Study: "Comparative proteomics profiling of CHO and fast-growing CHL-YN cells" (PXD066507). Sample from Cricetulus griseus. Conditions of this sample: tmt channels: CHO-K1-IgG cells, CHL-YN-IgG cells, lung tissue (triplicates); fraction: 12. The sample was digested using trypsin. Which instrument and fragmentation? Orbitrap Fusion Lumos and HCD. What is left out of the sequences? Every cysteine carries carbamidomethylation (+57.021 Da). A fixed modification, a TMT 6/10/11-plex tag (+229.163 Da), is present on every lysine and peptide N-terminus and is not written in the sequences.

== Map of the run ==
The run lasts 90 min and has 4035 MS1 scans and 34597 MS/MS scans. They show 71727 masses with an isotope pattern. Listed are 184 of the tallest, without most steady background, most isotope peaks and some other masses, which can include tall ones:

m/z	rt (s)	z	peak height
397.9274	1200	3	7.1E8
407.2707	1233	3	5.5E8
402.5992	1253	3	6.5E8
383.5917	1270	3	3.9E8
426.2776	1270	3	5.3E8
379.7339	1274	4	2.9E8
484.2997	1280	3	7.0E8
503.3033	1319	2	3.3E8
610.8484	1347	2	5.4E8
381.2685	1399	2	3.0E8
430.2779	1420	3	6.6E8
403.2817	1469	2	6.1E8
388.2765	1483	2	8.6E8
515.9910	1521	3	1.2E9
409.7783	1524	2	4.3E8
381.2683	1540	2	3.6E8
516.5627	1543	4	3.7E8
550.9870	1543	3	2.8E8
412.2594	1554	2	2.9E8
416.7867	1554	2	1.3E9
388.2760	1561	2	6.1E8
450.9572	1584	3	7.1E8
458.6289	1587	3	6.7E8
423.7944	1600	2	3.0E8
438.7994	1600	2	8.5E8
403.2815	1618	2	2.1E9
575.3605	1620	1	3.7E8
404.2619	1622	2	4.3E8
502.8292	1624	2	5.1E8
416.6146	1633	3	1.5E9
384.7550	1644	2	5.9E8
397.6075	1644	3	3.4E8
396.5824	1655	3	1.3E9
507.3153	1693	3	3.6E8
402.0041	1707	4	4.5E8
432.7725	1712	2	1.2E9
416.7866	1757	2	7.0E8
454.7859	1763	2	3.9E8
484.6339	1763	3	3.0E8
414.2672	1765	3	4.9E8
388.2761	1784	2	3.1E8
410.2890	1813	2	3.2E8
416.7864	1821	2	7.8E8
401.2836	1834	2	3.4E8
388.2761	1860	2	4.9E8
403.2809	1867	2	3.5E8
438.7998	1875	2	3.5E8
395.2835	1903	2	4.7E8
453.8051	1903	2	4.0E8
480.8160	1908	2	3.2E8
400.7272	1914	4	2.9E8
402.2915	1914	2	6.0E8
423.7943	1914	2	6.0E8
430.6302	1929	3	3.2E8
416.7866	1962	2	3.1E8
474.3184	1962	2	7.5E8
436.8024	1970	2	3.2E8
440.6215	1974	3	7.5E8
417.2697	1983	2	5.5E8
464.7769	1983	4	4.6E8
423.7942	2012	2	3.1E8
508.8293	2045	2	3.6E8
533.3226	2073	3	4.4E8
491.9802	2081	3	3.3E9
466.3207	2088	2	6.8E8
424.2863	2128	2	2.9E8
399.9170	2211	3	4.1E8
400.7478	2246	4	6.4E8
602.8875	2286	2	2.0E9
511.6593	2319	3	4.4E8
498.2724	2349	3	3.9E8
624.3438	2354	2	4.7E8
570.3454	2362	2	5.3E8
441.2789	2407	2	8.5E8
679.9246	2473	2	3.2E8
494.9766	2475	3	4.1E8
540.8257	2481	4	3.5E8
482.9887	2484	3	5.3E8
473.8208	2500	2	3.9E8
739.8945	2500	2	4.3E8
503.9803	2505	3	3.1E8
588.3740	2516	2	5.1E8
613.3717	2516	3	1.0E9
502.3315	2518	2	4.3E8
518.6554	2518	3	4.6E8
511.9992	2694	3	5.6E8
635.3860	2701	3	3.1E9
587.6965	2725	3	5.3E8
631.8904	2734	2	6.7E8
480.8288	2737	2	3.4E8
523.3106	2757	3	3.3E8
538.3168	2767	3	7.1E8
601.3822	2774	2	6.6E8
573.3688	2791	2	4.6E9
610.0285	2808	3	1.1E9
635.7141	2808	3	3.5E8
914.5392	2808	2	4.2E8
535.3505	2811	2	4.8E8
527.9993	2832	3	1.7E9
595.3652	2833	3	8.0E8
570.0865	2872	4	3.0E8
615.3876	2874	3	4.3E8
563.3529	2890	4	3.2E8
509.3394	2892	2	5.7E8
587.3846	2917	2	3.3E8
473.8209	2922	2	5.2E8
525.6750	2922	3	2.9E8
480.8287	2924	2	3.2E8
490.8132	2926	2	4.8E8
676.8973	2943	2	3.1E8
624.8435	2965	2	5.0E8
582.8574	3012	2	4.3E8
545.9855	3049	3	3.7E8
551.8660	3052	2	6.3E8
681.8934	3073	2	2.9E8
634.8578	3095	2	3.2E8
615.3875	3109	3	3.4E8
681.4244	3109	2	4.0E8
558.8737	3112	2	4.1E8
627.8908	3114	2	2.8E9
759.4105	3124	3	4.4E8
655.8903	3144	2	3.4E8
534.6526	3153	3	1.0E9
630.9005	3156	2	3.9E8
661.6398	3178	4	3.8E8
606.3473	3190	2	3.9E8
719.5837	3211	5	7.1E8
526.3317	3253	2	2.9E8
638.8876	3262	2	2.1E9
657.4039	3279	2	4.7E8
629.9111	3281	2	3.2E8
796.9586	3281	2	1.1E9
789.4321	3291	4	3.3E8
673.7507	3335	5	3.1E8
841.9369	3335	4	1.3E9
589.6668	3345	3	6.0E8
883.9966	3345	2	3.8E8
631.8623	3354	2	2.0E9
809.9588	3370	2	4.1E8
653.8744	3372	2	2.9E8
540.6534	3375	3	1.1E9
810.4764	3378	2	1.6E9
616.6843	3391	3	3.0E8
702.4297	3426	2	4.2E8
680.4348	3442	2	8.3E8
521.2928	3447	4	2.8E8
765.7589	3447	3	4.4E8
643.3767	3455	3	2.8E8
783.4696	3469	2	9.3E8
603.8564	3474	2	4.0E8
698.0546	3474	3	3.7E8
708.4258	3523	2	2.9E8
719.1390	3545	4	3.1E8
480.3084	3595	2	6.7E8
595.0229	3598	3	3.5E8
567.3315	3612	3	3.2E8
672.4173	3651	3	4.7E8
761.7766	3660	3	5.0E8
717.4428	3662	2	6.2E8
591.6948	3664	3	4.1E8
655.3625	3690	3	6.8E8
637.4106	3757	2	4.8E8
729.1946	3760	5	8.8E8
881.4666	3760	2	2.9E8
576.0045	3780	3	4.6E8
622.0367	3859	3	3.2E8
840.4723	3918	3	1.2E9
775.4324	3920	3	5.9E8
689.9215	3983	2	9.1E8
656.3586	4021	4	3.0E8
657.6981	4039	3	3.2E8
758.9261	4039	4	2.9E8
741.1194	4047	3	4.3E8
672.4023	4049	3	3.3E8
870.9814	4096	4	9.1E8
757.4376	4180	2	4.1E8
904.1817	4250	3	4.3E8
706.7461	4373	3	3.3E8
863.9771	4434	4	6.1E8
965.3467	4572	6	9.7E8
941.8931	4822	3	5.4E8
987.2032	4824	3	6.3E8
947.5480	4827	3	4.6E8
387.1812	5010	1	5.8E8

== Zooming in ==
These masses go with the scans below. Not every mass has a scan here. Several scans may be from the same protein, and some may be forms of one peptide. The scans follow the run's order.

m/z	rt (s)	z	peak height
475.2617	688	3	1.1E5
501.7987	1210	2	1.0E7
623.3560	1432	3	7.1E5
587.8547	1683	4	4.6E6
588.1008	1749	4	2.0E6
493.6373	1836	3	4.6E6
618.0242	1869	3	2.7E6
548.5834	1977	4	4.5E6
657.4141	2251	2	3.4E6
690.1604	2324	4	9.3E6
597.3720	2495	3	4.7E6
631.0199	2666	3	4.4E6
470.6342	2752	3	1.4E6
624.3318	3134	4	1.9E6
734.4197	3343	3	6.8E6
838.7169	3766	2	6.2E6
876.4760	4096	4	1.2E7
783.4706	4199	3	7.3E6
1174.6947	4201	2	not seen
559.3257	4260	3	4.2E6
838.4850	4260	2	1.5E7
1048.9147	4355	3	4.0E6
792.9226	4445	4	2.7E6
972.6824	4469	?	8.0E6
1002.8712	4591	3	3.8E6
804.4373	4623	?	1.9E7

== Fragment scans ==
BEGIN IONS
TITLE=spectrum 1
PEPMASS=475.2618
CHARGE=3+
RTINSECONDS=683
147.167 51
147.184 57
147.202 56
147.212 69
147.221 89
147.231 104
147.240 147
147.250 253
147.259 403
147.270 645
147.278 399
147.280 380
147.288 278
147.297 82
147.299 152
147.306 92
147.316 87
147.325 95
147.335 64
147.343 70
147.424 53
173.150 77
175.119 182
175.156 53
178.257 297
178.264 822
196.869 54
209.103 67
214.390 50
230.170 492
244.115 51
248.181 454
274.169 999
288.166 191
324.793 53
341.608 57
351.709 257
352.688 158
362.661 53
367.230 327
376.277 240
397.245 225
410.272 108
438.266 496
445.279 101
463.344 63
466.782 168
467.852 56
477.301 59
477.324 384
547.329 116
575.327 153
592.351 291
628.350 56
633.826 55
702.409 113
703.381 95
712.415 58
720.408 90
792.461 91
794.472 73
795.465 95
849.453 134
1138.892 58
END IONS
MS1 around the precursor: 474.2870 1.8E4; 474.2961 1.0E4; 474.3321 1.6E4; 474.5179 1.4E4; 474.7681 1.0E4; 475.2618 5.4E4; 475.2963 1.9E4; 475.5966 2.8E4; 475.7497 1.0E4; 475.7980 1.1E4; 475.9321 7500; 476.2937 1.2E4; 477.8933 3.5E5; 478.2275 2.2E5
Candidate sequences:
  HAHEQDTK | 0.99
From: UHRF1-binding protein 1-like isoform X1 (Uhrf1bp1l, A0A9J7F653)
Fragment annotation: 230.17 -> tag ion, 288.17 -> b3++, 352.69 -> b4++, 367.23 -> b1, 376.28 -> y1, 410.27 -> a2, 438.27 -> b2, 477.32 -> y2, 547.33 -> a3, 575.33 -> b3, 592.35 -> y3, 703.38 -> y4-NH3, 720.41 -> y4, 849.45 -> y5

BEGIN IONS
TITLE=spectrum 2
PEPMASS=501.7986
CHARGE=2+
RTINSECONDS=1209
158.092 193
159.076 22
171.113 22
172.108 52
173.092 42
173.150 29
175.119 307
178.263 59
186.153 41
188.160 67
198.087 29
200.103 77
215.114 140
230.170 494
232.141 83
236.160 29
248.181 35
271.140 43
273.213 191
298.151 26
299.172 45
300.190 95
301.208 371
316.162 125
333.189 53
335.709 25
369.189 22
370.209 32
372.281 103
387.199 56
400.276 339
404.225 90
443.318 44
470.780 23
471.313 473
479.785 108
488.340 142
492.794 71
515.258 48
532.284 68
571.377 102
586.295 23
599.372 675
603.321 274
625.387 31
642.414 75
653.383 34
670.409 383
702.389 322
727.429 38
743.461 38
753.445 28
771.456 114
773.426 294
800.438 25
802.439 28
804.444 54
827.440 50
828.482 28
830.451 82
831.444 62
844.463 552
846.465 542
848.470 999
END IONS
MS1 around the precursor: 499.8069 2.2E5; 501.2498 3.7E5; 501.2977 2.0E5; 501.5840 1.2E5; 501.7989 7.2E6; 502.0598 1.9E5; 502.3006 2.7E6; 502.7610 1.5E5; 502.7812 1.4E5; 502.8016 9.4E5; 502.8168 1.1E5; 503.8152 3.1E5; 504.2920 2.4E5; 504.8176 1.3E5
Candidate sequences:
  AVAQATGR | 0.99
From: DNA ligase (Lig1, A0A8C2LMD6)
Fragment annotation: 158.09 -> y1-NH3, 159.08 -> int(TG), 171.11 -> int(VA), 172.11 -> int(AQ-CO), 173.09 -> int(AT), 175.12 -> y1, 200.10 -> int(AQ), 215.11 -> y2-NH3, 230.17 -> tag ion, 232.14 -> y2, 271.14 -> int(AQA), 273.21 -> a1, 299.17 -> int(VAQ), 301.21 -> b1, 316.16 -> y3-NH3, 333.19 -> y3, 370.21 -> int(VAQA), 372.28 -> a2, 387.20 -> y4-NH3, 400.28 -> b2, 404.23 -> y4, 443.32 -> a3, 471.31 -> b3, 492.79 -> prec-H2O++, 515.26 -> y5-NH3, 532.28 -> y5, 571.38 -> a4, 586.30 -> y6-NH3, 599.37 -> b4, 603.32 -> y6, 642.41 -> a5, 653.38 -> b5-NH3, 670.41 -> b5, 702.39 -> y7, 743.46 -> a6, 753.45 -> b6-H2O, 771.46 -> b6, 828.48 -> b7

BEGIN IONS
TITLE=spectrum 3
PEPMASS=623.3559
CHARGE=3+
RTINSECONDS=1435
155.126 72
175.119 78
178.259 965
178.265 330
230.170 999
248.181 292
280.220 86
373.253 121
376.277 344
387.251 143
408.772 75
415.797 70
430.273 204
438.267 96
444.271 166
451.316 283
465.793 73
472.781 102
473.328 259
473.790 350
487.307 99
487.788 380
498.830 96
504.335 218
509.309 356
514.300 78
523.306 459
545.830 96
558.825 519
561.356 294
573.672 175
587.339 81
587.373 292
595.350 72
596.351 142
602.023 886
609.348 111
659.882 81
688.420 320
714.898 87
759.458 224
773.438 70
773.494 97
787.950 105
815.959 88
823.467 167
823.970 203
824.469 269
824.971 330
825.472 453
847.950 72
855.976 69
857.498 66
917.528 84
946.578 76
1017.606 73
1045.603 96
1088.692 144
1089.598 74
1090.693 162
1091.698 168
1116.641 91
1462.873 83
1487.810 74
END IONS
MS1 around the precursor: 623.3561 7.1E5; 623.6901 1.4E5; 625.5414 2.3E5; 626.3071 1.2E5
Candidate sequences:
  KGENSAATM(ox)QK | 0.99
From: DNA ligase (Lig1, A0A8C2LMD6)
Fragment annotation: 230.17 -> tag ion, 376.28 -> y1, 387.25 -> b3++, 444.27 -> b4++, 487.31 -> y2-NH3, 487.79 -> b5++, 504.34 -> y2, 514.30 -> b6-H2O++, 523.31 -> b6++, 558.83 -> b7++, 587.37 -> y3-CH4SO, 602.02 -> prec-CH4SO+++, 609.35 -> b8++, 688.42 -> y4-CH4SO, 759.46 -> y5-CH4SO, 773.49 -> b3, 917.53 -> y7-CH4SO, 1017.61 -> a6, 1045.60 -> b6, 1116.64 -> b7

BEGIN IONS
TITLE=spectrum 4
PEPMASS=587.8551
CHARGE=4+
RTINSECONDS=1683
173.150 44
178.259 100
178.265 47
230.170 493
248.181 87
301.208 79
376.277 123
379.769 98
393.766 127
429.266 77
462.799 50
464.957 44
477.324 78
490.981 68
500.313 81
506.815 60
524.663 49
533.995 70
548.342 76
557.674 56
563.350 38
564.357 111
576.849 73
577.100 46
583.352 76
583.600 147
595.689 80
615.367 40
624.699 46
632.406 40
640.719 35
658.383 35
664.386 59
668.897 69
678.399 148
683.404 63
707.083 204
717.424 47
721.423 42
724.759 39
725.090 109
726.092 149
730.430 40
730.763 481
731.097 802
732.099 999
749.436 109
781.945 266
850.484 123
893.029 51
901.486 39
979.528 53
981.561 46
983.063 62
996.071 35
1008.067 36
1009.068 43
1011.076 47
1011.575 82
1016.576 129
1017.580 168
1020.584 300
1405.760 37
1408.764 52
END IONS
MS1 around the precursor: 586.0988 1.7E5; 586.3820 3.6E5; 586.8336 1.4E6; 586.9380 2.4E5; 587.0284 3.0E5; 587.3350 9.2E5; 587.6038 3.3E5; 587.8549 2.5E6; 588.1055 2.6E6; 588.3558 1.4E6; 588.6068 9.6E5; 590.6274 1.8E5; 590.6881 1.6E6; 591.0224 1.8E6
Candidate sequences:
  AQKPEKETANSTK | 0.99
From: DNA ligase (Lig1, A0A8C2LMD6)
Fragment annotation: 230.17 -> tag ion, 301.21 -> b1, 376.28 -> y1, 393.77 -> b3++, 429.27 -> b2, 477.32 -> y2, 500.31 -> b7+++, 506.82 -> b5++, 534.00 -> b8+++, 557.67 -> b9+++, 564.36 -> y3, 583.35 -> prec-H2O++++, 583.60 -> prec-NH3++++, 595.69 -> b10+++, 624.70 -> b11+++, 640.72 -> y11+++, 658.38 -> b12+++, 668.90 -> y8++, 678.40 -> y4, 683.40 -> y12+++, 749.44 -> y5, 781.95 -> y10++, 850.48 -> y6, 893.03 -> b10++, 979.53 -> y7

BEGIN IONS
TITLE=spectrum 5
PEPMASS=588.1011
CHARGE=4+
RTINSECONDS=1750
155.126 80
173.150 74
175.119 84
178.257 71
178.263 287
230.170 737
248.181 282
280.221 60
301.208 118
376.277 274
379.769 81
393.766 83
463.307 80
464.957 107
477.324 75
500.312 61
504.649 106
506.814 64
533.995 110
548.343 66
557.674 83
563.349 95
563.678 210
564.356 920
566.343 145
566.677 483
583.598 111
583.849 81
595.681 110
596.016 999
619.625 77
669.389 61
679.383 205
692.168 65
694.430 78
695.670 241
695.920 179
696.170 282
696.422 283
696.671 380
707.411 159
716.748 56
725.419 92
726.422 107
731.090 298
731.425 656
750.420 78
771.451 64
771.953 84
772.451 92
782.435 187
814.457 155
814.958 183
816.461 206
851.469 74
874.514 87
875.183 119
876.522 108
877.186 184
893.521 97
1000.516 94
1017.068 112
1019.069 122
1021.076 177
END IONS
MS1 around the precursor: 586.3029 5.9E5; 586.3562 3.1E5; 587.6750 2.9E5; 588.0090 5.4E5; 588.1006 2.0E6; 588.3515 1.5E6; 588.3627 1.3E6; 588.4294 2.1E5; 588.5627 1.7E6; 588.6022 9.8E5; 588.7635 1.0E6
Against scan 4, the neutral mass is about 0.98 Da heavier. Shared peaks include scan 4's b3++, b5++, b7+++, b8+++, b9+++, y1, y2 and y3. Shifted by that mass, divided by the ion's charge: that scan's b10++ to 893.52, b10+++ to 596.02, y4 to 679.38, y5 to 750.42, y6 to 851.47.
Candidate sequences:
  AQKPEKETAN(deam)STK | 0.99
From: DNA ligase (Lig1, A0A8C2LMD6)
Fragment annotation: 230.17 -> tag ion, 301.21 -> b1, 376.28 -> y1, 393.77 -> b3++, 477.32 -> y2, 500.31 -> b7+++, 506.81 -> b5++, 534.00 -> b8+++, 557.67 -> b9+++, 564.36 -> y3, 583.60 -> prec-H2O++++, 583.85 -> prec-NH3++++, 596.02 -> b10+++, 669.39 -> y8++, 679.38 -> y4, 750.42 -> y5, 782.44 -> y10++, 814.46 -> int(PEKET), 851.47 -> y6, 893.52 -> b10++

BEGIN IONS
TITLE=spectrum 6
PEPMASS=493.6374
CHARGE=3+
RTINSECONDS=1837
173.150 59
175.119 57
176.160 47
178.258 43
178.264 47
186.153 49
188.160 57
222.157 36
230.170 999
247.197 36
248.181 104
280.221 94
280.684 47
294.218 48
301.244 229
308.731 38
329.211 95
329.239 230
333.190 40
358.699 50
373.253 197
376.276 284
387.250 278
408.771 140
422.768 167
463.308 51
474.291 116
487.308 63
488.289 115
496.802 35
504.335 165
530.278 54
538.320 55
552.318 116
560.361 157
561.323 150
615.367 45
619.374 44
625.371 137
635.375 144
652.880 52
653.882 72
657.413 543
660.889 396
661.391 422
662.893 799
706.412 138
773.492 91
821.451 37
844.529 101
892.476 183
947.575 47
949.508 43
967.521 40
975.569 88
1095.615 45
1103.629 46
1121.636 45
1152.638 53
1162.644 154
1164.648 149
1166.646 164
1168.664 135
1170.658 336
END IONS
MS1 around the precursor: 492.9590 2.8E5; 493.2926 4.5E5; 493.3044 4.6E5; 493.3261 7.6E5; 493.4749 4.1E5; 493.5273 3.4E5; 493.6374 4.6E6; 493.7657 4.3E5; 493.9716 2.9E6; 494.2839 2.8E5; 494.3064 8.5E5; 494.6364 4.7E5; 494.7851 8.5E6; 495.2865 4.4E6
Candidate sequences:
  KGEAMQK | 0.99
From: Structural maintenance of chromosomes flexible hinge domain-containing protein 1 (Smchd1, A0A9J7F898)
Fragment annotation: 230.17 -> tag ion, 294.22 -> b1++, 376.28 -> y1, 387.25 -> b3++, 422.77 -> b4++, 487.31 -> y2-NH3, 488.29 -> b5++, 504.34 -> y2, 552.32 -> b6++, 635.38 -> y3, 706.41 -> y4, 773.49 -> b3, 844.53 -> b4, 892.48 -> y6, 947.58 -> a5, 975.57 -> b5, 1103.63 -> b6

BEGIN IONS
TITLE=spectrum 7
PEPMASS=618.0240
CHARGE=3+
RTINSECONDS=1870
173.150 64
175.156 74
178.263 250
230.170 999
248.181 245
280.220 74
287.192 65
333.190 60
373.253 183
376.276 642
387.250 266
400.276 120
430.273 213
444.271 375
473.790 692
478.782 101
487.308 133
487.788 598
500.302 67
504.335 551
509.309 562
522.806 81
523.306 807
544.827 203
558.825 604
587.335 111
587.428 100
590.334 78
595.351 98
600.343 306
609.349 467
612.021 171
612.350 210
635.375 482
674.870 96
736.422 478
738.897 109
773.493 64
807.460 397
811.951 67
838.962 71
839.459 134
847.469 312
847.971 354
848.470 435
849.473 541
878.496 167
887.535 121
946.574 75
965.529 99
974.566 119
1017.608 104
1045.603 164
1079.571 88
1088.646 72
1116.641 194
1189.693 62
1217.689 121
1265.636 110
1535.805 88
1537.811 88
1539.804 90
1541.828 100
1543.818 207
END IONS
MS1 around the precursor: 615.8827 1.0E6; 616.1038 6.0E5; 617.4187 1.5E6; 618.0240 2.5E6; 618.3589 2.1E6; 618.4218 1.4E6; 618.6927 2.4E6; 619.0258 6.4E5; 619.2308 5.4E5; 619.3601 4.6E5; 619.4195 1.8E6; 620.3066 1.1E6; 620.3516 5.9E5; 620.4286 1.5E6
Against scan 3, this peptide measures about 16.00 Da lighter. The peaks in common include scan 3's b5++, b6, b6++, b7, b7++, b8++, y1 and y2.
Candidate sequences:
  KGENSAATMQK | 0.99
From: DNA ligase (Lig1, A0A8C2LMD6)
Fragment annotation: 230.17 -> tag ion, 376.28 -> y1, 387.25 -> b3++, 444.27 -> b4++, 478.78 -> b5-H2O++, 487.31 -> y2-NH3, 487.79 -> b5++, 504.34 -> y2, 523.31 -> b6++, 558.83 -> b7++, 587.43 -> b1, 600.34 -> b8-H2O++, 609.35 -> b8++, 612.02 -> prec-H2O+++, 612.35 -> prec-NH3+++, 635.38 -> y3, 674.87 -> b9++, 736.42 -> y4, 738.90 -> b10++, 773.49 -> b3, 807.46 -> y5, 878.50 -> y6, 887.54 -> b4, 946.57 -> a5, 965.53 -> y7, 974.57 -> b5, 1017.61 -> a6, 1045.60 -> b6, 1079.57 -> y8, 1088.65 -> a7, 1116.64 -> b7, 1189.69 -> a8, 1217.69 -> b8, 1265.64 -> y10

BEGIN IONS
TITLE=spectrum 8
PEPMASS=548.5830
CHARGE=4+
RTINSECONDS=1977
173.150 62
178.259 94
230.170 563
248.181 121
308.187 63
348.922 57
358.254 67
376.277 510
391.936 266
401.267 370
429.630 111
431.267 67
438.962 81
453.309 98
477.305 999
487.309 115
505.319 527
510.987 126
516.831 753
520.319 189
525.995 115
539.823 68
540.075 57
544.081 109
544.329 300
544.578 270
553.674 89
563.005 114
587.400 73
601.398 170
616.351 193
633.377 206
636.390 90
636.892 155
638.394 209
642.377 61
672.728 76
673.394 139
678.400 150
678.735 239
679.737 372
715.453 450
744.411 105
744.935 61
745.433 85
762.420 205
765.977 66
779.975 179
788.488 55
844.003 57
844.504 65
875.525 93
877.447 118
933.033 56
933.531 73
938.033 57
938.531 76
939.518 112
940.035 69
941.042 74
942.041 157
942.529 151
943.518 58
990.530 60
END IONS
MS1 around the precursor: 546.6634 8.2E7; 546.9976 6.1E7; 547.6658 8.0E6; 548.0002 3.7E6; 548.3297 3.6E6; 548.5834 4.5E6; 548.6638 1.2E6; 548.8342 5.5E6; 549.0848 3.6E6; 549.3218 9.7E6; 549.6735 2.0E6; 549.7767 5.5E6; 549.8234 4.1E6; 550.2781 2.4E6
Candidate sequences:
  KKQELDEQEK | 0.99
From: Structural maintenance of chromosomes flexible hinge domain-containing protein 1 (Smchd1, A0A9J7F898)
Fragment annotation: 230.17 -> tag ion, 308.19 -> y3-H2O++, 358.25 -> b3+++, 376.28 -> y1, 401.27 -> b4+++, 438.96 -> b5+++, 477.31 -> b6+++, 487.31 -> y2-H2O, 505.32 -> y2, 520.32 -> b7+++, 544.08 -> prec-H2O++++, 544.33 -> prec-NH3++++, 544.58 -> prec-NH3++++ iso1, 563.01 -> b8+++, 601.40 -> b4++, 616.35 -> y3-NH3, 633.38 -> y3, 715.45 -> b6++, 744.41 -> y4-H2O, 762.42 -> y4, 779.98 -> b7++, 844.00 -> b8++, 844.50 -> b8++ iso1, 877.45 -> y5, 990.53 -> y6

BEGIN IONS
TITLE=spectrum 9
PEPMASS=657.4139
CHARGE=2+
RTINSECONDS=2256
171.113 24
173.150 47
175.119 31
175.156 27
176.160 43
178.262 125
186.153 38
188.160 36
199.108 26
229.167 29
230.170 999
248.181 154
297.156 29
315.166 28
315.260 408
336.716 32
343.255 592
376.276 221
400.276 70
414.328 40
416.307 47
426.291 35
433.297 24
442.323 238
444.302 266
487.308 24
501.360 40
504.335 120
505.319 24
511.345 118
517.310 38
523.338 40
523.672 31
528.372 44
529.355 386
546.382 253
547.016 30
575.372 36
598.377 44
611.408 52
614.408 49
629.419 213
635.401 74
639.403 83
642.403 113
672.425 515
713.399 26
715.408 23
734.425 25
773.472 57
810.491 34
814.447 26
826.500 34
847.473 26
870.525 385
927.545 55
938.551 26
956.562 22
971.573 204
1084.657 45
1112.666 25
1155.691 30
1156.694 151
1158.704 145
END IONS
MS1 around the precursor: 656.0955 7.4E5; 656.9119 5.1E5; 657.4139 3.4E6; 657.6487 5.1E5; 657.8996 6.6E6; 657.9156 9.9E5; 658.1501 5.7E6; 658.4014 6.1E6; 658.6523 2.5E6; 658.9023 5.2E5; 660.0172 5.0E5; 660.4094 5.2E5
Candidate sequences:
  ITPTPAQK | 0.99
From: Protein phosphatase 1 regulatory subunit (Ppp1r12c, A0A9J7GLN8)
Fragment annotation: 171.11 -> int(TP-CO), 199.11 -> int(TP), 230.17 -> tag ion, 297.16 -> int(PAQ), 315.26 -> a1, 336.72 -> y4++, 343.26 -> b1, 376.28 -> y1, 416.31 -> a2, 426.29 -> b2-H2O, 444.30 -> b2, 487.31 -> y2-NH3, 504.34 -> y2, 575.37 -> y3, 614.41 -> a4, 642.40 -> b4, 672.43 -> y4, 773.47 -> y5, 810.49 -> b6, 870.53 -> y6, 938.55 -> b7, 971.57 -> y7

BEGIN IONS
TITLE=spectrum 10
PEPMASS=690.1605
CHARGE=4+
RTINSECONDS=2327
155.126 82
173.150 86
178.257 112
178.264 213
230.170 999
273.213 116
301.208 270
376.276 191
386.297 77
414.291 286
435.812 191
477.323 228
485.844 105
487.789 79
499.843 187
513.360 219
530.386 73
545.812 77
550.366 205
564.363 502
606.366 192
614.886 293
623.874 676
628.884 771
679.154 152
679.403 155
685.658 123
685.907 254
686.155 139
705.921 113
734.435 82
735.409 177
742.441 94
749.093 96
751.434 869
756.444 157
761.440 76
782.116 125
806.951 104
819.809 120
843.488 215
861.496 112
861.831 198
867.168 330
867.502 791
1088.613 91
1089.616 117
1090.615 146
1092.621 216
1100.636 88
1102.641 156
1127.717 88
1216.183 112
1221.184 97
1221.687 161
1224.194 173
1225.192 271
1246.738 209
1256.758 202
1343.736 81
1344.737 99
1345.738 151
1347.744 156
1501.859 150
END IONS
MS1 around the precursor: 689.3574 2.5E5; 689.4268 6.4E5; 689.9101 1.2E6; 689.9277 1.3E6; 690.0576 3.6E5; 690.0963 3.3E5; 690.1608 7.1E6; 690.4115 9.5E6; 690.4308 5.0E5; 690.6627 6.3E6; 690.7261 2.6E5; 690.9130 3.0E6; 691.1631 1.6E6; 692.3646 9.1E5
Candidate sequences:
  AIVKQEEPGTPGKEETK | 0.99
From: DNA ligase (Lig1, A0A8C2LMD6)
Fragment annotation: 230.17 -> tag ion, 273.21 -> a1, 301.21 -> b1, 376.28 -> y1, 386.30 -> a2, 414.29 -> b2, 435.81 -> b4++, 477.32 -> y2, 499.84 -> b5++, 513.36 -> b3, 564.36 -> b6++, 606.37 -> y3, 623.87 -> y7++, 628.88 -> b7++, 685.66 -> prec-H2O++++, 685.91 -> prec-NH3++++, 686.16 -> prec-NH3++++ iso1, 705.92 -> b9++, 735.41 -> y4, 749.09 -> y14+++, 751.43 -> y10++, 756.44 -> b10++, 782.12 -> y15+++, 806.95 -> y11-H2O++, 819.81 -> y16+++, 1127.72 -> b6, 1246.74 -> y7, 1256.76 -> b7, 1501.86 -> y10

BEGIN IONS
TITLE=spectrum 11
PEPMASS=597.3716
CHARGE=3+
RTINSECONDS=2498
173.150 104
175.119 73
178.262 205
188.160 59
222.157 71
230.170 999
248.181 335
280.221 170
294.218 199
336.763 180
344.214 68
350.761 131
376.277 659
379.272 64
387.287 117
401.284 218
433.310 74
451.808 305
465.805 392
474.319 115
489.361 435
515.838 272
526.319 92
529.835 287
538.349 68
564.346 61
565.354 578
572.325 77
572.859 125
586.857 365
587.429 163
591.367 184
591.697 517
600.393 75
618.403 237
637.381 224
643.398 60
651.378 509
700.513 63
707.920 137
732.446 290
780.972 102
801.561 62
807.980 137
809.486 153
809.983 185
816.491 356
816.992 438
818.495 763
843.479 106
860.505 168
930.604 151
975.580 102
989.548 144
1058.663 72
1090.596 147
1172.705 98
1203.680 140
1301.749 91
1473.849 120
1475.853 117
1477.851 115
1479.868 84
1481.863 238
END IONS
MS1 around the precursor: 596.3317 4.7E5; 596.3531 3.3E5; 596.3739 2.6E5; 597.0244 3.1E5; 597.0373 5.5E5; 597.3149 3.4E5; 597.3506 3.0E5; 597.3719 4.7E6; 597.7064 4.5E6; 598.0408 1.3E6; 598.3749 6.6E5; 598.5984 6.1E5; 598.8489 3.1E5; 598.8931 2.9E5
Candidate sequences:
  KLTEQNELK | 0.99
From: Structural maintenance of chromosomes flexible hinge domain-containing protein 1 (Smchd1, A0A9J7F898)
Fragment annotation: 230.17 -> tag ion, 294.22 -> b1++, 350.76 -> b2++, 376.28 -> y1, 401.28 -> b3++, 465.81 -> b4++, 489.36 -> y2, 529.84 -> b5++, 586.86 -> b6++, 587.43 -> b1, 591.37 -> prec-H2O+++, 591.70 -> prec-NH3+++, 600.39 -> y3-H2O, 618.40 -> y3, 651.38 -> b7++, 700.51 -> b2, 707.92 -> b8++, 732.45 -> y4, 801.56 -> b3, 843.48 -> y5-NH3, 860.51 -> y5, 930.60 -> b4, 989.55 -> y6, 1058.66 -> b5, 1090.60 -> y7, 1172.71 -> b6, 1203.68 -> y8, 1301.75 -> b7

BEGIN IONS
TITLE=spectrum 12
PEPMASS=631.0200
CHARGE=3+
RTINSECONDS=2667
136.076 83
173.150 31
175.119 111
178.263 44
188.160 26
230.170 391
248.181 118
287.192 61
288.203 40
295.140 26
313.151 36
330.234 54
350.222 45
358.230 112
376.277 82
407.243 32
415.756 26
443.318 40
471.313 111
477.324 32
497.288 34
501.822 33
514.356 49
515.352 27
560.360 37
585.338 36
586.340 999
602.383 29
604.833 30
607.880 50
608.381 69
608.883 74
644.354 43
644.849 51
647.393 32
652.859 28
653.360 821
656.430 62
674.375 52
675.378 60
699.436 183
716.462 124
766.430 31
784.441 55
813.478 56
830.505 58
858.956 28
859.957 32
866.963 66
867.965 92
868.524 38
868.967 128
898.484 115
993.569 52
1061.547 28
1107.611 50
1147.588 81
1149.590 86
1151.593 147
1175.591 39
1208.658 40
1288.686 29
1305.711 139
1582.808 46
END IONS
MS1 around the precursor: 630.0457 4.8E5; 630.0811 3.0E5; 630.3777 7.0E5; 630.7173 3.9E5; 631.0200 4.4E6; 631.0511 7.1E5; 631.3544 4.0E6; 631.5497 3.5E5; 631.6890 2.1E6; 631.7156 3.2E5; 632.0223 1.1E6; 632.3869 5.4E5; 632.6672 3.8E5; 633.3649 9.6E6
Candidate sequences:
  GALDPTNYNPSKR | 0.99
From: DNA ligase (Lig1, A0A8C2LMD6)
Fragment annotation: 136.08 -> immonium Y, 175.12 -> y1, 230.17 -> tag ion, 287.19 -> b1, 295.14 -> int(PTN-H2O), 313.15 -> int(PTN), 330.23 -> a2, 350.22 -> y4-NH3++, 358.23 -> b2, 407.24 -> y5-NH3++, 415.76 -> y5++, 443.32 -> a3, 471.31 -> b3, 497.29 -> y6++, 515.35 -> y2-NH3, 586.34 -> b4, 602.38 -> y3-NH3, 604.83 -> y8++, 644.35 -> y9-H2O++, 644.85 -> y9-NH3++, 653.36 -> y9++, 699.44 -> y4-NH3, 716.46 -> y4, 766.43 -> b6-H2O, 784.44 -> b6, 813.48 -> y5-NH3, 830.51 -> y5, 898.48 -> b7, 993.57 -> y6, 1061.55 -> b8, 1107.61 -> y7, 1175.59 -> b9, 1208.66 -> y8, 1288.69 -> y9-NH3, 1305.71 -> y9

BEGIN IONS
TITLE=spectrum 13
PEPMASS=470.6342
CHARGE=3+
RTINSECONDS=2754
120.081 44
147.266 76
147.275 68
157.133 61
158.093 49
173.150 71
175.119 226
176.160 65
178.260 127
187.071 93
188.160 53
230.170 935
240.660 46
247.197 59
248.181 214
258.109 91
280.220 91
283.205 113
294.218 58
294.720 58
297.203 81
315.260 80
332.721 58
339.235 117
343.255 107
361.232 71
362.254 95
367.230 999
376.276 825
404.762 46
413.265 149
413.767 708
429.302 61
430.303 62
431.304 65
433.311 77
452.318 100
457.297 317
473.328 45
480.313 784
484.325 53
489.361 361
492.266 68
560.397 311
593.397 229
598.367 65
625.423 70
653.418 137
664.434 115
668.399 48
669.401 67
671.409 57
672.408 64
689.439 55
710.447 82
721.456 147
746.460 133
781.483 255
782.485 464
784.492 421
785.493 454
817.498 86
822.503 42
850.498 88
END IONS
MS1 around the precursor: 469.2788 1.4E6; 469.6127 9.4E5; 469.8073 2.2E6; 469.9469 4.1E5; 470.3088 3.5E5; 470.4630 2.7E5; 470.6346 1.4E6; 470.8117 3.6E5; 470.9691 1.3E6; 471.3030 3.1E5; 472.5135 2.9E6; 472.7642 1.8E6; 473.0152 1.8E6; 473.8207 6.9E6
Candidate sequences:
  HILAGEALK | 0.99
From: Peroxisomal bifunctional enzyme (Ehhadh, A0A8C2MDM3)
Fragment annotation: 187.07 -> int(GE), 230.17 -> tag ion, 240.66 -> b2++, 258.11 -> int(AGE), 297.20 -> b3++, 332.72 -> b4++, 339.24 -> a1, 361.23 -> b5++, 367.23 -> b1, 376.28 -> y1, 452.32 -> a2, 480.31 -> b2, 489.36 -> y2, 560.40 -> y3, 593.40 -> b3, 664.43 -> b4, 672.41 -> y4-NH3, 689.44 -> y4, 721.46 -> b5, 746.46 -> y5, 817.50 -> y6, 822.50 -> a6, 850.50 -> b6

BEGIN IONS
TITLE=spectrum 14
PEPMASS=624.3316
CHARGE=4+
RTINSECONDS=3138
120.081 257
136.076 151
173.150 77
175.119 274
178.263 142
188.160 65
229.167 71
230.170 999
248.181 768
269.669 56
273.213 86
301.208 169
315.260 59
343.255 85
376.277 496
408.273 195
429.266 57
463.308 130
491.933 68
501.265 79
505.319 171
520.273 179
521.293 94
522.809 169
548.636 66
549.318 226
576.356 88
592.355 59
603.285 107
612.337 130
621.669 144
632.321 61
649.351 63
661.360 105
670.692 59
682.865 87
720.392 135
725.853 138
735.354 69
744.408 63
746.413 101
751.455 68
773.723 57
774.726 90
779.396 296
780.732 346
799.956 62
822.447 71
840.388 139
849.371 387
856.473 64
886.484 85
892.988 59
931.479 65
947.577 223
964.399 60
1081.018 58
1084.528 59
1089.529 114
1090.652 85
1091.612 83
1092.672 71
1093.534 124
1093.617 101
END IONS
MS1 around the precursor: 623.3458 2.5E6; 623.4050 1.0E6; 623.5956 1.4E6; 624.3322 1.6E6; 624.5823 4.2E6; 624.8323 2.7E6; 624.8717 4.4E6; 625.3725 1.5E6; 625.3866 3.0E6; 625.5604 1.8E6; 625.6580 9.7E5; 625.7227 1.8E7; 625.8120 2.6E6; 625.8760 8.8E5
Candidate sequences:
  IKDNDKEDGCFYFR | 0.99
From: Structural maintenance of chromosomes flexible hinge domain-containing protein 1 (Smchd1, A0A9J7F898)
Fragment annotation: 120.08 -> immonium F, 136.08 -> immonium Y, 175.12 -> y1, 230.17 -> tag ion, 315.26 -> a1, 343.26 -> b1, 408.27 -> b3++, 522.81 -> b5++, 549.32 -> b8+++, 621.67 -> b10+++, 632.32 -> y4, 670.69 -> b11+++, 725.85 -> y9++, 840.39 -> y11++, 849.37 -> y6, 964.40 -> y7

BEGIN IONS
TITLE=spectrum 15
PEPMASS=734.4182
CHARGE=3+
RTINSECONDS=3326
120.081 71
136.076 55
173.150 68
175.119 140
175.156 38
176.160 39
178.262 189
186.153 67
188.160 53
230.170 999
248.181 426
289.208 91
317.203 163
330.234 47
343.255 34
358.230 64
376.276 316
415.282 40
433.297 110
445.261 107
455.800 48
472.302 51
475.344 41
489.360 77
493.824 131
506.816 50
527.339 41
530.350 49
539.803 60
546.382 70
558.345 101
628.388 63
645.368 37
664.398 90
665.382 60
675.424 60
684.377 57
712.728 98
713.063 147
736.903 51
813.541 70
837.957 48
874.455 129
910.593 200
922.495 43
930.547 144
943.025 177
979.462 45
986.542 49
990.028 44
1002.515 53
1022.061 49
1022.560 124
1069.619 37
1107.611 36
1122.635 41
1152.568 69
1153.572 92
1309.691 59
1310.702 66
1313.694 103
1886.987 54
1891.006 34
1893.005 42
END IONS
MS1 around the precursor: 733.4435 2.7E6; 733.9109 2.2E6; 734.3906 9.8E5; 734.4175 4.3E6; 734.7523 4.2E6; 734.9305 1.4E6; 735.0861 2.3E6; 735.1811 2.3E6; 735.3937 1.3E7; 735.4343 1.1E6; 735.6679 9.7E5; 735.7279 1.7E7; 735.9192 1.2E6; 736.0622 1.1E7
Candidate sequences:
  SPLTMDQIRPNTELK | 0.99
From: Ubiquitin conjugation factor E4 (Ube4a, G3I5R8)
Fragment annotation: 230.17 -> tag ion, 289.21 -> a1, 317.20 -> b1, 376.28 -> y1, 489.36 -> y2, 527.34 -> b3, 628.39 -> b4, 664.40 -> y9++, 837.96 -> y12++, 874.46 -> b6, 930.55 -> y6, 943.03 -> y14++, 1002.52 -> b7, 1069.62 -> y7-NH3

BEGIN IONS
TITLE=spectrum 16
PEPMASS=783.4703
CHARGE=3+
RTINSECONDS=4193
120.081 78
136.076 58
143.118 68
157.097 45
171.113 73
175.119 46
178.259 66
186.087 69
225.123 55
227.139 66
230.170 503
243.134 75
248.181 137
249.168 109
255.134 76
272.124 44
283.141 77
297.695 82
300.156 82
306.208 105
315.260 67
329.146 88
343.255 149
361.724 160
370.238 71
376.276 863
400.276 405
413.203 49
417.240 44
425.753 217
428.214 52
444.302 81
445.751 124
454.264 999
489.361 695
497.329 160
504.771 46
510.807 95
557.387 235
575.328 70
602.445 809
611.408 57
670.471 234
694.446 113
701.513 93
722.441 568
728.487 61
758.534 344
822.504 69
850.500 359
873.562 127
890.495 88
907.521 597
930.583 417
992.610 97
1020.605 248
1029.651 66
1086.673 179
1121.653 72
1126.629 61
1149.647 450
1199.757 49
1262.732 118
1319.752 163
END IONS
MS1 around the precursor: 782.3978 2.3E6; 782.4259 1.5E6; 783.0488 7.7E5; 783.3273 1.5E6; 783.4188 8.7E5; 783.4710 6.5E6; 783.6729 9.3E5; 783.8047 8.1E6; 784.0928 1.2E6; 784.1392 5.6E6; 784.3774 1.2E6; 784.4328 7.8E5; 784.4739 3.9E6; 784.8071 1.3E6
Candidate sequences:
  LGPPQQGLELGVGDGVLLK | 0.99
From: DNA ligase (Lig1, A0A8C2LMD6)
Fragment annotation: 143.12 -> int(GL-CO), 157.10 -> int(GV), 171.11 -> int(GL), 186.09 -> int(QG), 225.12 -> int(LE-H2O), 230.17 -> tag ion, 243.13 -> int(LE), 272.12 -> int(VGD), 300.16 -> int(GLE), 315.26 -> a1, 329.15 -> int(GVGD), 343.26 -> b1, 376.28 -> y1, 400.28 -> b2, 428.21 -> int(QGLE), 489.36 -> y2, 497.33 -> b3, 602.45 -> y3, 694.45 -> a5, 701.51 -> y4, 722.44 -> b5, 758.53 -> y5, 822.50 -> a6, 850.50 -> b6, 873.56 -> y6, 890.50 -> b7-NH3, 907.52 -> b7, 930.58 -> y7, 992.61 -> a8, 1020.61 -> b8, 1029.65 -> y8, 1086.67 -> y9, 1121.65 -> a9, 1149.65 -> b9, 1199.76 -> y10, 1262.73 -> b10, 1319.75 -> b11

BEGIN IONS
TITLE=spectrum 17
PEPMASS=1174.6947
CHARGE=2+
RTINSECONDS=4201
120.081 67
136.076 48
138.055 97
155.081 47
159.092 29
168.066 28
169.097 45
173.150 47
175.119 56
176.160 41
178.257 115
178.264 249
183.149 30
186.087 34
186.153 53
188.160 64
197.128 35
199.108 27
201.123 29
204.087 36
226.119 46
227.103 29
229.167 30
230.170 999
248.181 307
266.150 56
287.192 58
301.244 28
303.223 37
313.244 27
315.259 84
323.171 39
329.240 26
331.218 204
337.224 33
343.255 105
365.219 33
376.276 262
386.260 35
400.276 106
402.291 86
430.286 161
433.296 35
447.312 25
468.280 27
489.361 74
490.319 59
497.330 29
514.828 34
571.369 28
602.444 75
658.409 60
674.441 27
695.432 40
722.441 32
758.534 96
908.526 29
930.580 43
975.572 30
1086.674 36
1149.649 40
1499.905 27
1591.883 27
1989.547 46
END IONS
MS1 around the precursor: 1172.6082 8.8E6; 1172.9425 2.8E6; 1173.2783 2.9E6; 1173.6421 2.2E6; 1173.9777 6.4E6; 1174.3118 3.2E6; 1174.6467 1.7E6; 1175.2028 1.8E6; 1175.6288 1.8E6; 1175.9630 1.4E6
The same neutral mass as scan 16, in a different charge state and at about the same time. Shared peaks include that scan's b5, b9, y1, y2, y3, y5, y7 and y9.
Candidate sequences:
  LGPPQQGLELGVGDGVLLK | 0.90
From: DNA ligase (Lig1, A0A8C2LMD6)
Fragment annotation: 230.17 -> tag ion, 315.26 -> a1, 323.17 -> int(PPQ), 343.26 -> b1, 376.28 -> y1, 400.28 -> b2, 489.36 -> y2, 497.33 -> b3, 602.44 -> y3, 722.44 -> b5, 758.53 -> y5, 930.58 -> y7, 1086.67 -> y9, 1149.65 -> b9

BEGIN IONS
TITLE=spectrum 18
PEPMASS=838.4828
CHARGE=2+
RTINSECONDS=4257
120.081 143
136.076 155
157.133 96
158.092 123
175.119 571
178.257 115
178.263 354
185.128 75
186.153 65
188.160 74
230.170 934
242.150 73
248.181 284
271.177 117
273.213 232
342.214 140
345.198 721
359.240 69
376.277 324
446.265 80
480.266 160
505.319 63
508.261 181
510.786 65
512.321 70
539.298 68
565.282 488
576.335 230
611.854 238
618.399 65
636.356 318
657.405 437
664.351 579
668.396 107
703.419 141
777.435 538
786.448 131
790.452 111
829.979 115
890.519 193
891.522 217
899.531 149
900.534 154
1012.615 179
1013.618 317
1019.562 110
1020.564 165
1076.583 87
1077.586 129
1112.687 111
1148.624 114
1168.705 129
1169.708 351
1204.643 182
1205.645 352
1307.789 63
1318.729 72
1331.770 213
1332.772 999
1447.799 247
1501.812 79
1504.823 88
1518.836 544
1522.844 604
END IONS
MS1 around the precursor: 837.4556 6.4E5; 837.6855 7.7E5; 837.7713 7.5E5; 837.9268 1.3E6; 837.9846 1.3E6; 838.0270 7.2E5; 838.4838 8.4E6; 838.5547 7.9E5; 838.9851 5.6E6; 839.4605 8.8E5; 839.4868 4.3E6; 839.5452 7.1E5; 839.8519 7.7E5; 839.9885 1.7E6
Candidate sequences:
  DYGVLLEGAGIALR | 0.99
From: Thioredoxin-dependent peroxide reductase, mitochondrial (Prdx3, G3H7R4)
Fragment annotation: 136.08 -> immonium Y, 157.13 -> int(IA-CO), 158.09 -> y1-NH3, 175.12 -> y1, 185.13 -> int(IA), 230.17 -> tag ion, 242.15 -> int(AGI), 271.18 -> y2-NH3, 342.21 -> y3-NH3, 345.20 -> b1, 359.24 -> y3, 480.27 -> a2, 508.26 -> b2, 512.32 -> y5-NH3, 565.28 -> b3, 636.36 -> a4, 657.41 -> y7, 664.35 -> b4, 777.44 -> b5, 786.45 -> y8, 890.52 -> b6, 891.52 -> b6 iso1, 899.53 -> y9, 900.53 -> y9 iso1, 1012.62 -> y10, 1019.56 -> b7, 1076.58 -> b8, 1168.71 -> y12, 1204.64 -> b10, 1331.77 -> y13

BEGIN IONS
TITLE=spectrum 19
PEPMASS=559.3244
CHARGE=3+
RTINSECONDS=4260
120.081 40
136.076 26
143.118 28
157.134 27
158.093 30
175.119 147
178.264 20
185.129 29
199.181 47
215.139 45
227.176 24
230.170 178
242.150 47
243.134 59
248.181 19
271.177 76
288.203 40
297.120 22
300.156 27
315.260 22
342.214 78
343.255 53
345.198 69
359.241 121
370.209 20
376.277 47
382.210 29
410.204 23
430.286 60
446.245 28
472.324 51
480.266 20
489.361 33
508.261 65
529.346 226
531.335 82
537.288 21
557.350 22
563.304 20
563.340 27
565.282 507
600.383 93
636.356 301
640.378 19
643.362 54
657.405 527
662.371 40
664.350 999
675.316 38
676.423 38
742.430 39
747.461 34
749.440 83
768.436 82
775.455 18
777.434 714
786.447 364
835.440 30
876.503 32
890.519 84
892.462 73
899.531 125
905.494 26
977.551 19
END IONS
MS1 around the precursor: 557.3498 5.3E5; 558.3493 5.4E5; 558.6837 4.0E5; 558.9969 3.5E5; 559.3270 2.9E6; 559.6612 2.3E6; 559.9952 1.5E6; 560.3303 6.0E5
Same neutral mass as scan 18, in a different charge state and at about the same time. The peaks in common include that scan's b4, b5, b6, y1, y3, y7, y8 and y9.
Candidate sequences:
  DYGVLLEGAGIALR | 0.99
From: Thioredoxin-dependent peroxide reductase, mitochondrial (Prdx3, G3H7R4)
Fragment annotation: 136.08 -> immonium Y, 157.13 -> int(IA-CO), 158.09 -> y1-NH3, 175.12 -> y1, 185.13 -> int(IA), 199.18 -> int(LL-CO), 215.14 -> int(LE-CO), 227.18 -> int(LL), 230.17 -> tag ion, 242.15 -> int(AGI), 243.13 -> int(LE), 271.18 -> y2-NH3, 288.20 -> y2, 300.16 -> int(LEG), 342.21 -> y3-NH3, 345.20 -> b1, 359.24 -> y3, 472.32 -> y4, 480.27 -> a2, 508.26 -> b2, 529.35 -> y5, 537.29 -> a3, 565.28 -> b3, 600.38 -> y6, 636.36 -> a4, 640.38 -> y7-NH3, 657.41 -> y7, 664.35 -> b4, 749.44 -> a5, 768.44 -> y8-H2O, 777.43 -> b5, 786.45 -> y8, 890.52 -> b6, 899.53 -> y9

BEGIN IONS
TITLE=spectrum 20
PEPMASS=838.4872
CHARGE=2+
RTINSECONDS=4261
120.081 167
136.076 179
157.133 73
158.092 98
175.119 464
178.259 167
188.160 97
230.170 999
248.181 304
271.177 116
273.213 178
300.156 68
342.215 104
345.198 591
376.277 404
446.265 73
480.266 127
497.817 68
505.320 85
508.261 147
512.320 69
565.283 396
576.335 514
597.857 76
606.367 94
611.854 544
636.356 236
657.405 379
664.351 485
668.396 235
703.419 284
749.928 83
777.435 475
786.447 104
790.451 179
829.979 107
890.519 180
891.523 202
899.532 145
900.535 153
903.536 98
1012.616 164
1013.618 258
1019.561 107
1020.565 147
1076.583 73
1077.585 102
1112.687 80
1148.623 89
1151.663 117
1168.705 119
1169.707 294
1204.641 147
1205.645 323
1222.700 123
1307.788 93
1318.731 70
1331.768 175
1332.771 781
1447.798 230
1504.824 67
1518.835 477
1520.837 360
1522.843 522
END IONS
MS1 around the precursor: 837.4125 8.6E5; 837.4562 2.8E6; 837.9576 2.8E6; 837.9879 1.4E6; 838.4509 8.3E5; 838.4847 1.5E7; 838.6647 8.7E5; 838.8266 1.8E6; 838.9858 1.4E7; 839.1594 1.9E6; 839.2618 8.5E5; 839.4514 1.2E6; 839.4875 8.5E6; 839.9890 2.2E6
The same neutral mass as scan 19, in a different charge state and at about the same time. The peaks in common include scan 19's b3, b4, b5, b6, y1, y7, y8 and y9.
Candidate sequences:
  DYGVLLEGAGIALR | 0.99
From: Thioredoxin-dependent peroxide reductase, mitochondrial (Prdx3, G3H7R4)
Fragment annotation: 136.08 -> immonium Y, 158.09 -> y1-NH3, 175.12 -> y1, 230.17 -> tag ion, 271.18 -> y2-NH3, 300.16 -> int(LEG), 342.22 -> y3-NH3, 345.20 -> b1, 480.27 -> a2, 508.26 -> b2, 512.32 -> y5-NH3, 565.28 -> b3, 636.36 -> a4, 657.41 -> y7, 664.35 -> b4, 777.44 -> b5, 786.45 -> y8, 890.52 -> b6, 891.52 -> b6 iso1, 899.53 -> y9, 900.54 -> y9 iso1, 1012.62 -> y10, 1019.56 -> b7, 1076.58 -> b8, 1168.71 -> y12, 1204.64 -> b10, 1331.77 -> y13

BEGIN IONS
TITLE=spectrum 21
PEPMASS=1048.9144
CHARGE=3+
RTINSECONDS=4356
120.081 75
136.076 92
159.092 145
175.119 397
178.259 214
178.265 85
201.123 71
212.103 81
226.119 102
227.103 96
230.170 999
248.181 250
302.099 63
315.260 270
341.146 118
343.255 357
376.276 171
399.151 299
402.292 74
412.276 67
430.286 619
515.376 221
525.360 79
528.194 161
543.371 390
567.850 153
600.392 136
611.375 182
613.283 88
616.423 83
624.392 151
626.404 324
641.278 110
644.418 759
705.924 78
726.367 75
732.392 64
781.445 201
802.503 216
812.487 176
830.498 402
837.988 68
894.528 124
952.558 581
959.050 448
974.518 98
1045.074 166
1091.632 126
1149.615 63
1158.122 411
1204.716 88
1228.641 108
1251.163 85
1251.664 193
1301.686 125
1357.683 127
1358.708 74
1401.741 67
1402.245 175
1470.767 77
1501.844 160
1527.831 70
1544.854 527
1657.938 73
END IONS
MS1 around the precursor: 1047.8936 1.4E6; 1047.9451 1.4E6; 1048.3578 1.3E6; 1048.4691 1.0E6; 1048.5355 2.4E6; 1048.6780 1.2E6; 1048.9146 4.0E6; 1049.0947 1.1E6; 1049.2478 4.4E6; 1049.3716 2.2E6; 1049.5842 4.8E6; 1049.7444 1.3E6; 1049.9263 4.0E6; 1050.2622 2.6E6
Candidate sequences:
  LSITWPEGDELLPNEIRPAGTPIGALR | 0.99
From: Structural maintenance of chromosomes flexible hinge domain-containing protein 1 (Smchd1, A0A9J7F898)
Fragment annotation: 159.09 -> immonium W, 175.12 -> y1, 201.12 -> int(SI), 212.10 -> int(PN), 226.12 -> int(PAG), 227.10 -> int(PE), 230.17 -> tag ion, 302.10 -> int(EGD), 315.26 -> a1, 341.15 -> int(PNE), 343.26 -> b1, 399.15 -> int(PEGD), 402.29 -> a2, 412.28 -> b2-H2O, 430.29 -> b2, 515.38 -> a3, 525.36 -> b3-H2O, 528.19 -> int(PEGDE), 543.37 -> b3, 611.38 -> y12++, 616.42 -> a4, 626.40 -> y6, 641.28 -> int(PEGDEL), 644.42 -> b4, 781.45 -> y15++, 802.50 -> a5, 812.49 -> b5-H2O, 830.50 -> b5, 837.99 -> y16++, 894.53 -> y17++, 952.56 -> y10, 959.05 -> y18++, 1045.07 -> y20++, 1091.63 -> y11-NH3, 1149.62 -> y22-NH3++, 1158.12 -> y22++, 1204.72 -> y12-NH3, 1228.64 -> b9, 1251.16 -> y23++, 1251.66 -> b21-NH3++, 1301.69 -> y24++, 1357.68 -> b10, 1401.74 -> y26++, 1402.25 -> y26++ iso1, 1470.77 -> b11, 1544.85 -> y15-NH3, 1657.94 -> y16-NH3

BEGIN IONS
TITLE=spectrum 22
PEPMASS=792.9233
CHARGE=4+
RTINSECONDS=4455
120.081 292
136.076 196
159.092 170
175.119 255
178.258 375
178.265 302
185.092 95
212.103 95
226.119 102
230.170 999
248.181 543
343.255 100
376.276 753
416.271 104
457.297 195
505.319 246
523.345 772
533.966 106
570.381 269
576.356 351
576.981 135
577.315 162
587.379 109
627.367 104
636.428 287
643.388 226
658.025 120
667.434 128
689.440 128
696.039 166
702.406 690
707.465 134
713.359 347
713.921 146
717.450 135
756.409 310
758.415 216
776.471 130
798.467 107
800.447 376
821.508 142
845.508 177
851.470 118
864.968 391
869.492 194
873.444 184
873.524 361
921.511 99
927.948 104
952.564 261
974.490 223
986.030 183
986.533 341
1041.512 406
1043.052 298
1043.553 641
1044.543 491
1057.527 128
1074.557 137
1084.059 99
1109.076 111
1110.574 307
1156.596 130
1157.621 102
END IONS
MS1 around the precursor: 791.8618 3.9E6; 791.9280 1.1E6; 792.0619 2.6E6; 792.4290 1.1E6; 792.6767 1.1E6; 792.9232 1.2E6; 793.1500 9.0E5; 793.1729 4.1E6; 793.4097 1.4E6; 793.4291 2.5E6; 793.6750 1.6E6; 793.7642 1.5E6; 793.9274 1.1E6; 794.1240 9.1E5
Candidate sequences:
  NLIFQMYDEGEREINITPSLAEK | 0.98
From: Structural maintenance of chromosomes flexible hinge domain-containing protein 1 (Smchd1, A0A9J7F898)
Fragment annotation: 120.08 -> immonium F, 136.08 -> immonium Y, 230.17 -> tag ion, 376.28 -> y1, 457.30 -> b2, 505.32 -> y2, 570.38 -> b3, 576.36 -> y3, 689.44 -> y4, 717.45 -> b4, 776.47 -> y5, 845.51 -> b5, 873.52 -> y6, 927.95 -> b13++, 1041.51 -> b15++

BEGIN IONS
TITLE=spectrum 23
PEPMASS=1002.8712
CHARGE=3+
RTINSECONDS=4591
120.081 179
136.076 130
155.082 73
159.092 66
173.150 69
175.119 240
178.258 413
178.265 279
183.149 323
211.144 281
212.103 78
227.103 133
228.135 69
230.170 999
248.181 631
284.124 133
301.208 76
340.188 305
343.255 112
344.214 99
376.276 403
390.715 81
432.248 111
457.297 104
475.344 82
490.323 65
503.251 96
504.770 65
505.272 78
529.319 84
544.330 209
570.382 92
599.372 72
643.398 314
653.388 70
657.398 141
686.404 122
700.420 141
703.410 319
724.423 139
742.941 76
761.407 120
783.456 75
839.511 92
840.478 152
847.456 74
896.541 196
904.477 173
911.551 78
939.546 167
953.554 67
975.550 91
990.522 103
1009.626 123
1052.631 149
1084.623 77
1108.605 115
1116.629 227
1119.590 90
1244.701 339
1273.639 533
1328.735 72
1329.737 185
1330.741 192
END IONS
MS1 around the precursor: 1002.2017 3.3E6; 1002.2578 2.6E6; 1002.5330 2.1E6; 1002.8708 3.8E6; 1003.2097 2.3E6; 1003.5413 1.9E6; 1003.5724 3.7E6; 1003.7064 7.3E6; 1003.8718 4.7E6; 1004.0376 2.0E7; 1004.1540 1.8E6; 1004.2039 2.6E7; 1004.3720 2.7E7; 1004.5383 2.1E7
Candidate sequences:
  QLQSPLIVQLCDQWDNPALVANVR | 0.85
From: Structural maintenance of chromosomes flexible hinge domain-containing protein 1 (Smchd1, A0A9J7F898)
Fragment annotation: 159.09 -> immonium W, 175.12 -> y1, 230.17 -> tag ion, 599.37 -> b3, 686.40 -> b4, 783.46 -> b5, 839.51 -> y8, 896.54 -> b6, 953.55 -> y9, 1009.63 -> b7

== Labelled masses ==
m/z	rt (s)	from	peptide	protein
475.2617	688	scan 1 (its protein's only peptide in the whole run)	HAHEQDTK	Uhrf1bp1l (rests on one peptide)
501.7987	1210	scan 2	AVAQATGR	Lig1
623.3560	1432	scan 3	KGENSAATM(ox)QK	Lig1
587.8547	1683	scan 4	AQKPEKETANSTK	Lig1
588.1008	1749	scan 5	AQKPEKETAN(deam)STK	Lig1
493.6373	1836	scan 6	KGEAMQK	Smchd1
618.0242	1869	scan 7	KGENSAATMQK	Lig1
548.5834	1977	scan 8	KKQELDEQEK	Smchd1
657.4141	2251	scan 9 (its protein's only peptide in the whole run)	ITPTPAQK	Ppp1r12c (rests on one peptide)
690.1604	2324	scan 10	AIVKQEEPGTPGKEETK	Lig1
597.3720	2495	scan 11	KLTEQNELK	Smchd1
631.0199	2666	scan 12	GALDPTNYNPSKR	Lig1
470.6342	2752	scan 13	HILAGEALK	Ehhadh
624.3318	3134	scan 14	IKDNDKEDGCFYFR	Smchd1
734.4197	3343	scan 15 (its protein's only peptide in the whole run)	SPLTMDQIRPNTELK	Ube4a (rests on one peptide)
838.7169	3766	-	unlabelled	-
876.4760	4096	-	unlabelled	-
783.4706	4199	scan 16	LGPPQQGLELGVGDGVLLK	Lig1
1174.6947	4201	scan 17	LGPPQQGLELGVGDGVLLK	Lig1
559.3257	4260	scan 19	DYGVLLEGAGIALR	Prdx3
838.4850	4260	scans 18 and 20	DYGVLLEGAGIALR	Prdx3
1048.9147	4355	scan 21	LSITWPEGDELLPNEIRPAGTPIGALR	Smchd1
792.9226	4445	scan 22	NLIFQMYDEGEREINITPSLAEK	Smchd1
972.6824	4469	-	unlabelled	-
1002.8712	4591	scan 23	QLQSPLIVQLCDQWDNPALVANVR	Smchd1
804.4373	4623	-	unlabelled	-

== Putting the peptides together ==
- Scans 2, 3, 4, 5, 7, 10, 12, 16 and 17: 6 peptides of DNA ligase (Lig1, A0A8C2LMD6). These scans cover residues 9-19, 33-45, 254-283 and 350-376 of its 931 residues.
- Scans 6, 8, 11, 14, 21, 22 and 23: 7 peptides of Structural maintenance of chromosomes flexible hinge domain-containing protein 1 (Smchd1, A0A9J7F898). These scans cover residues 690-716, 723-729, 1065-1087, 1273-1296, 1433-1446, 1692-1700 and 1938-1947 of its 2003 residues.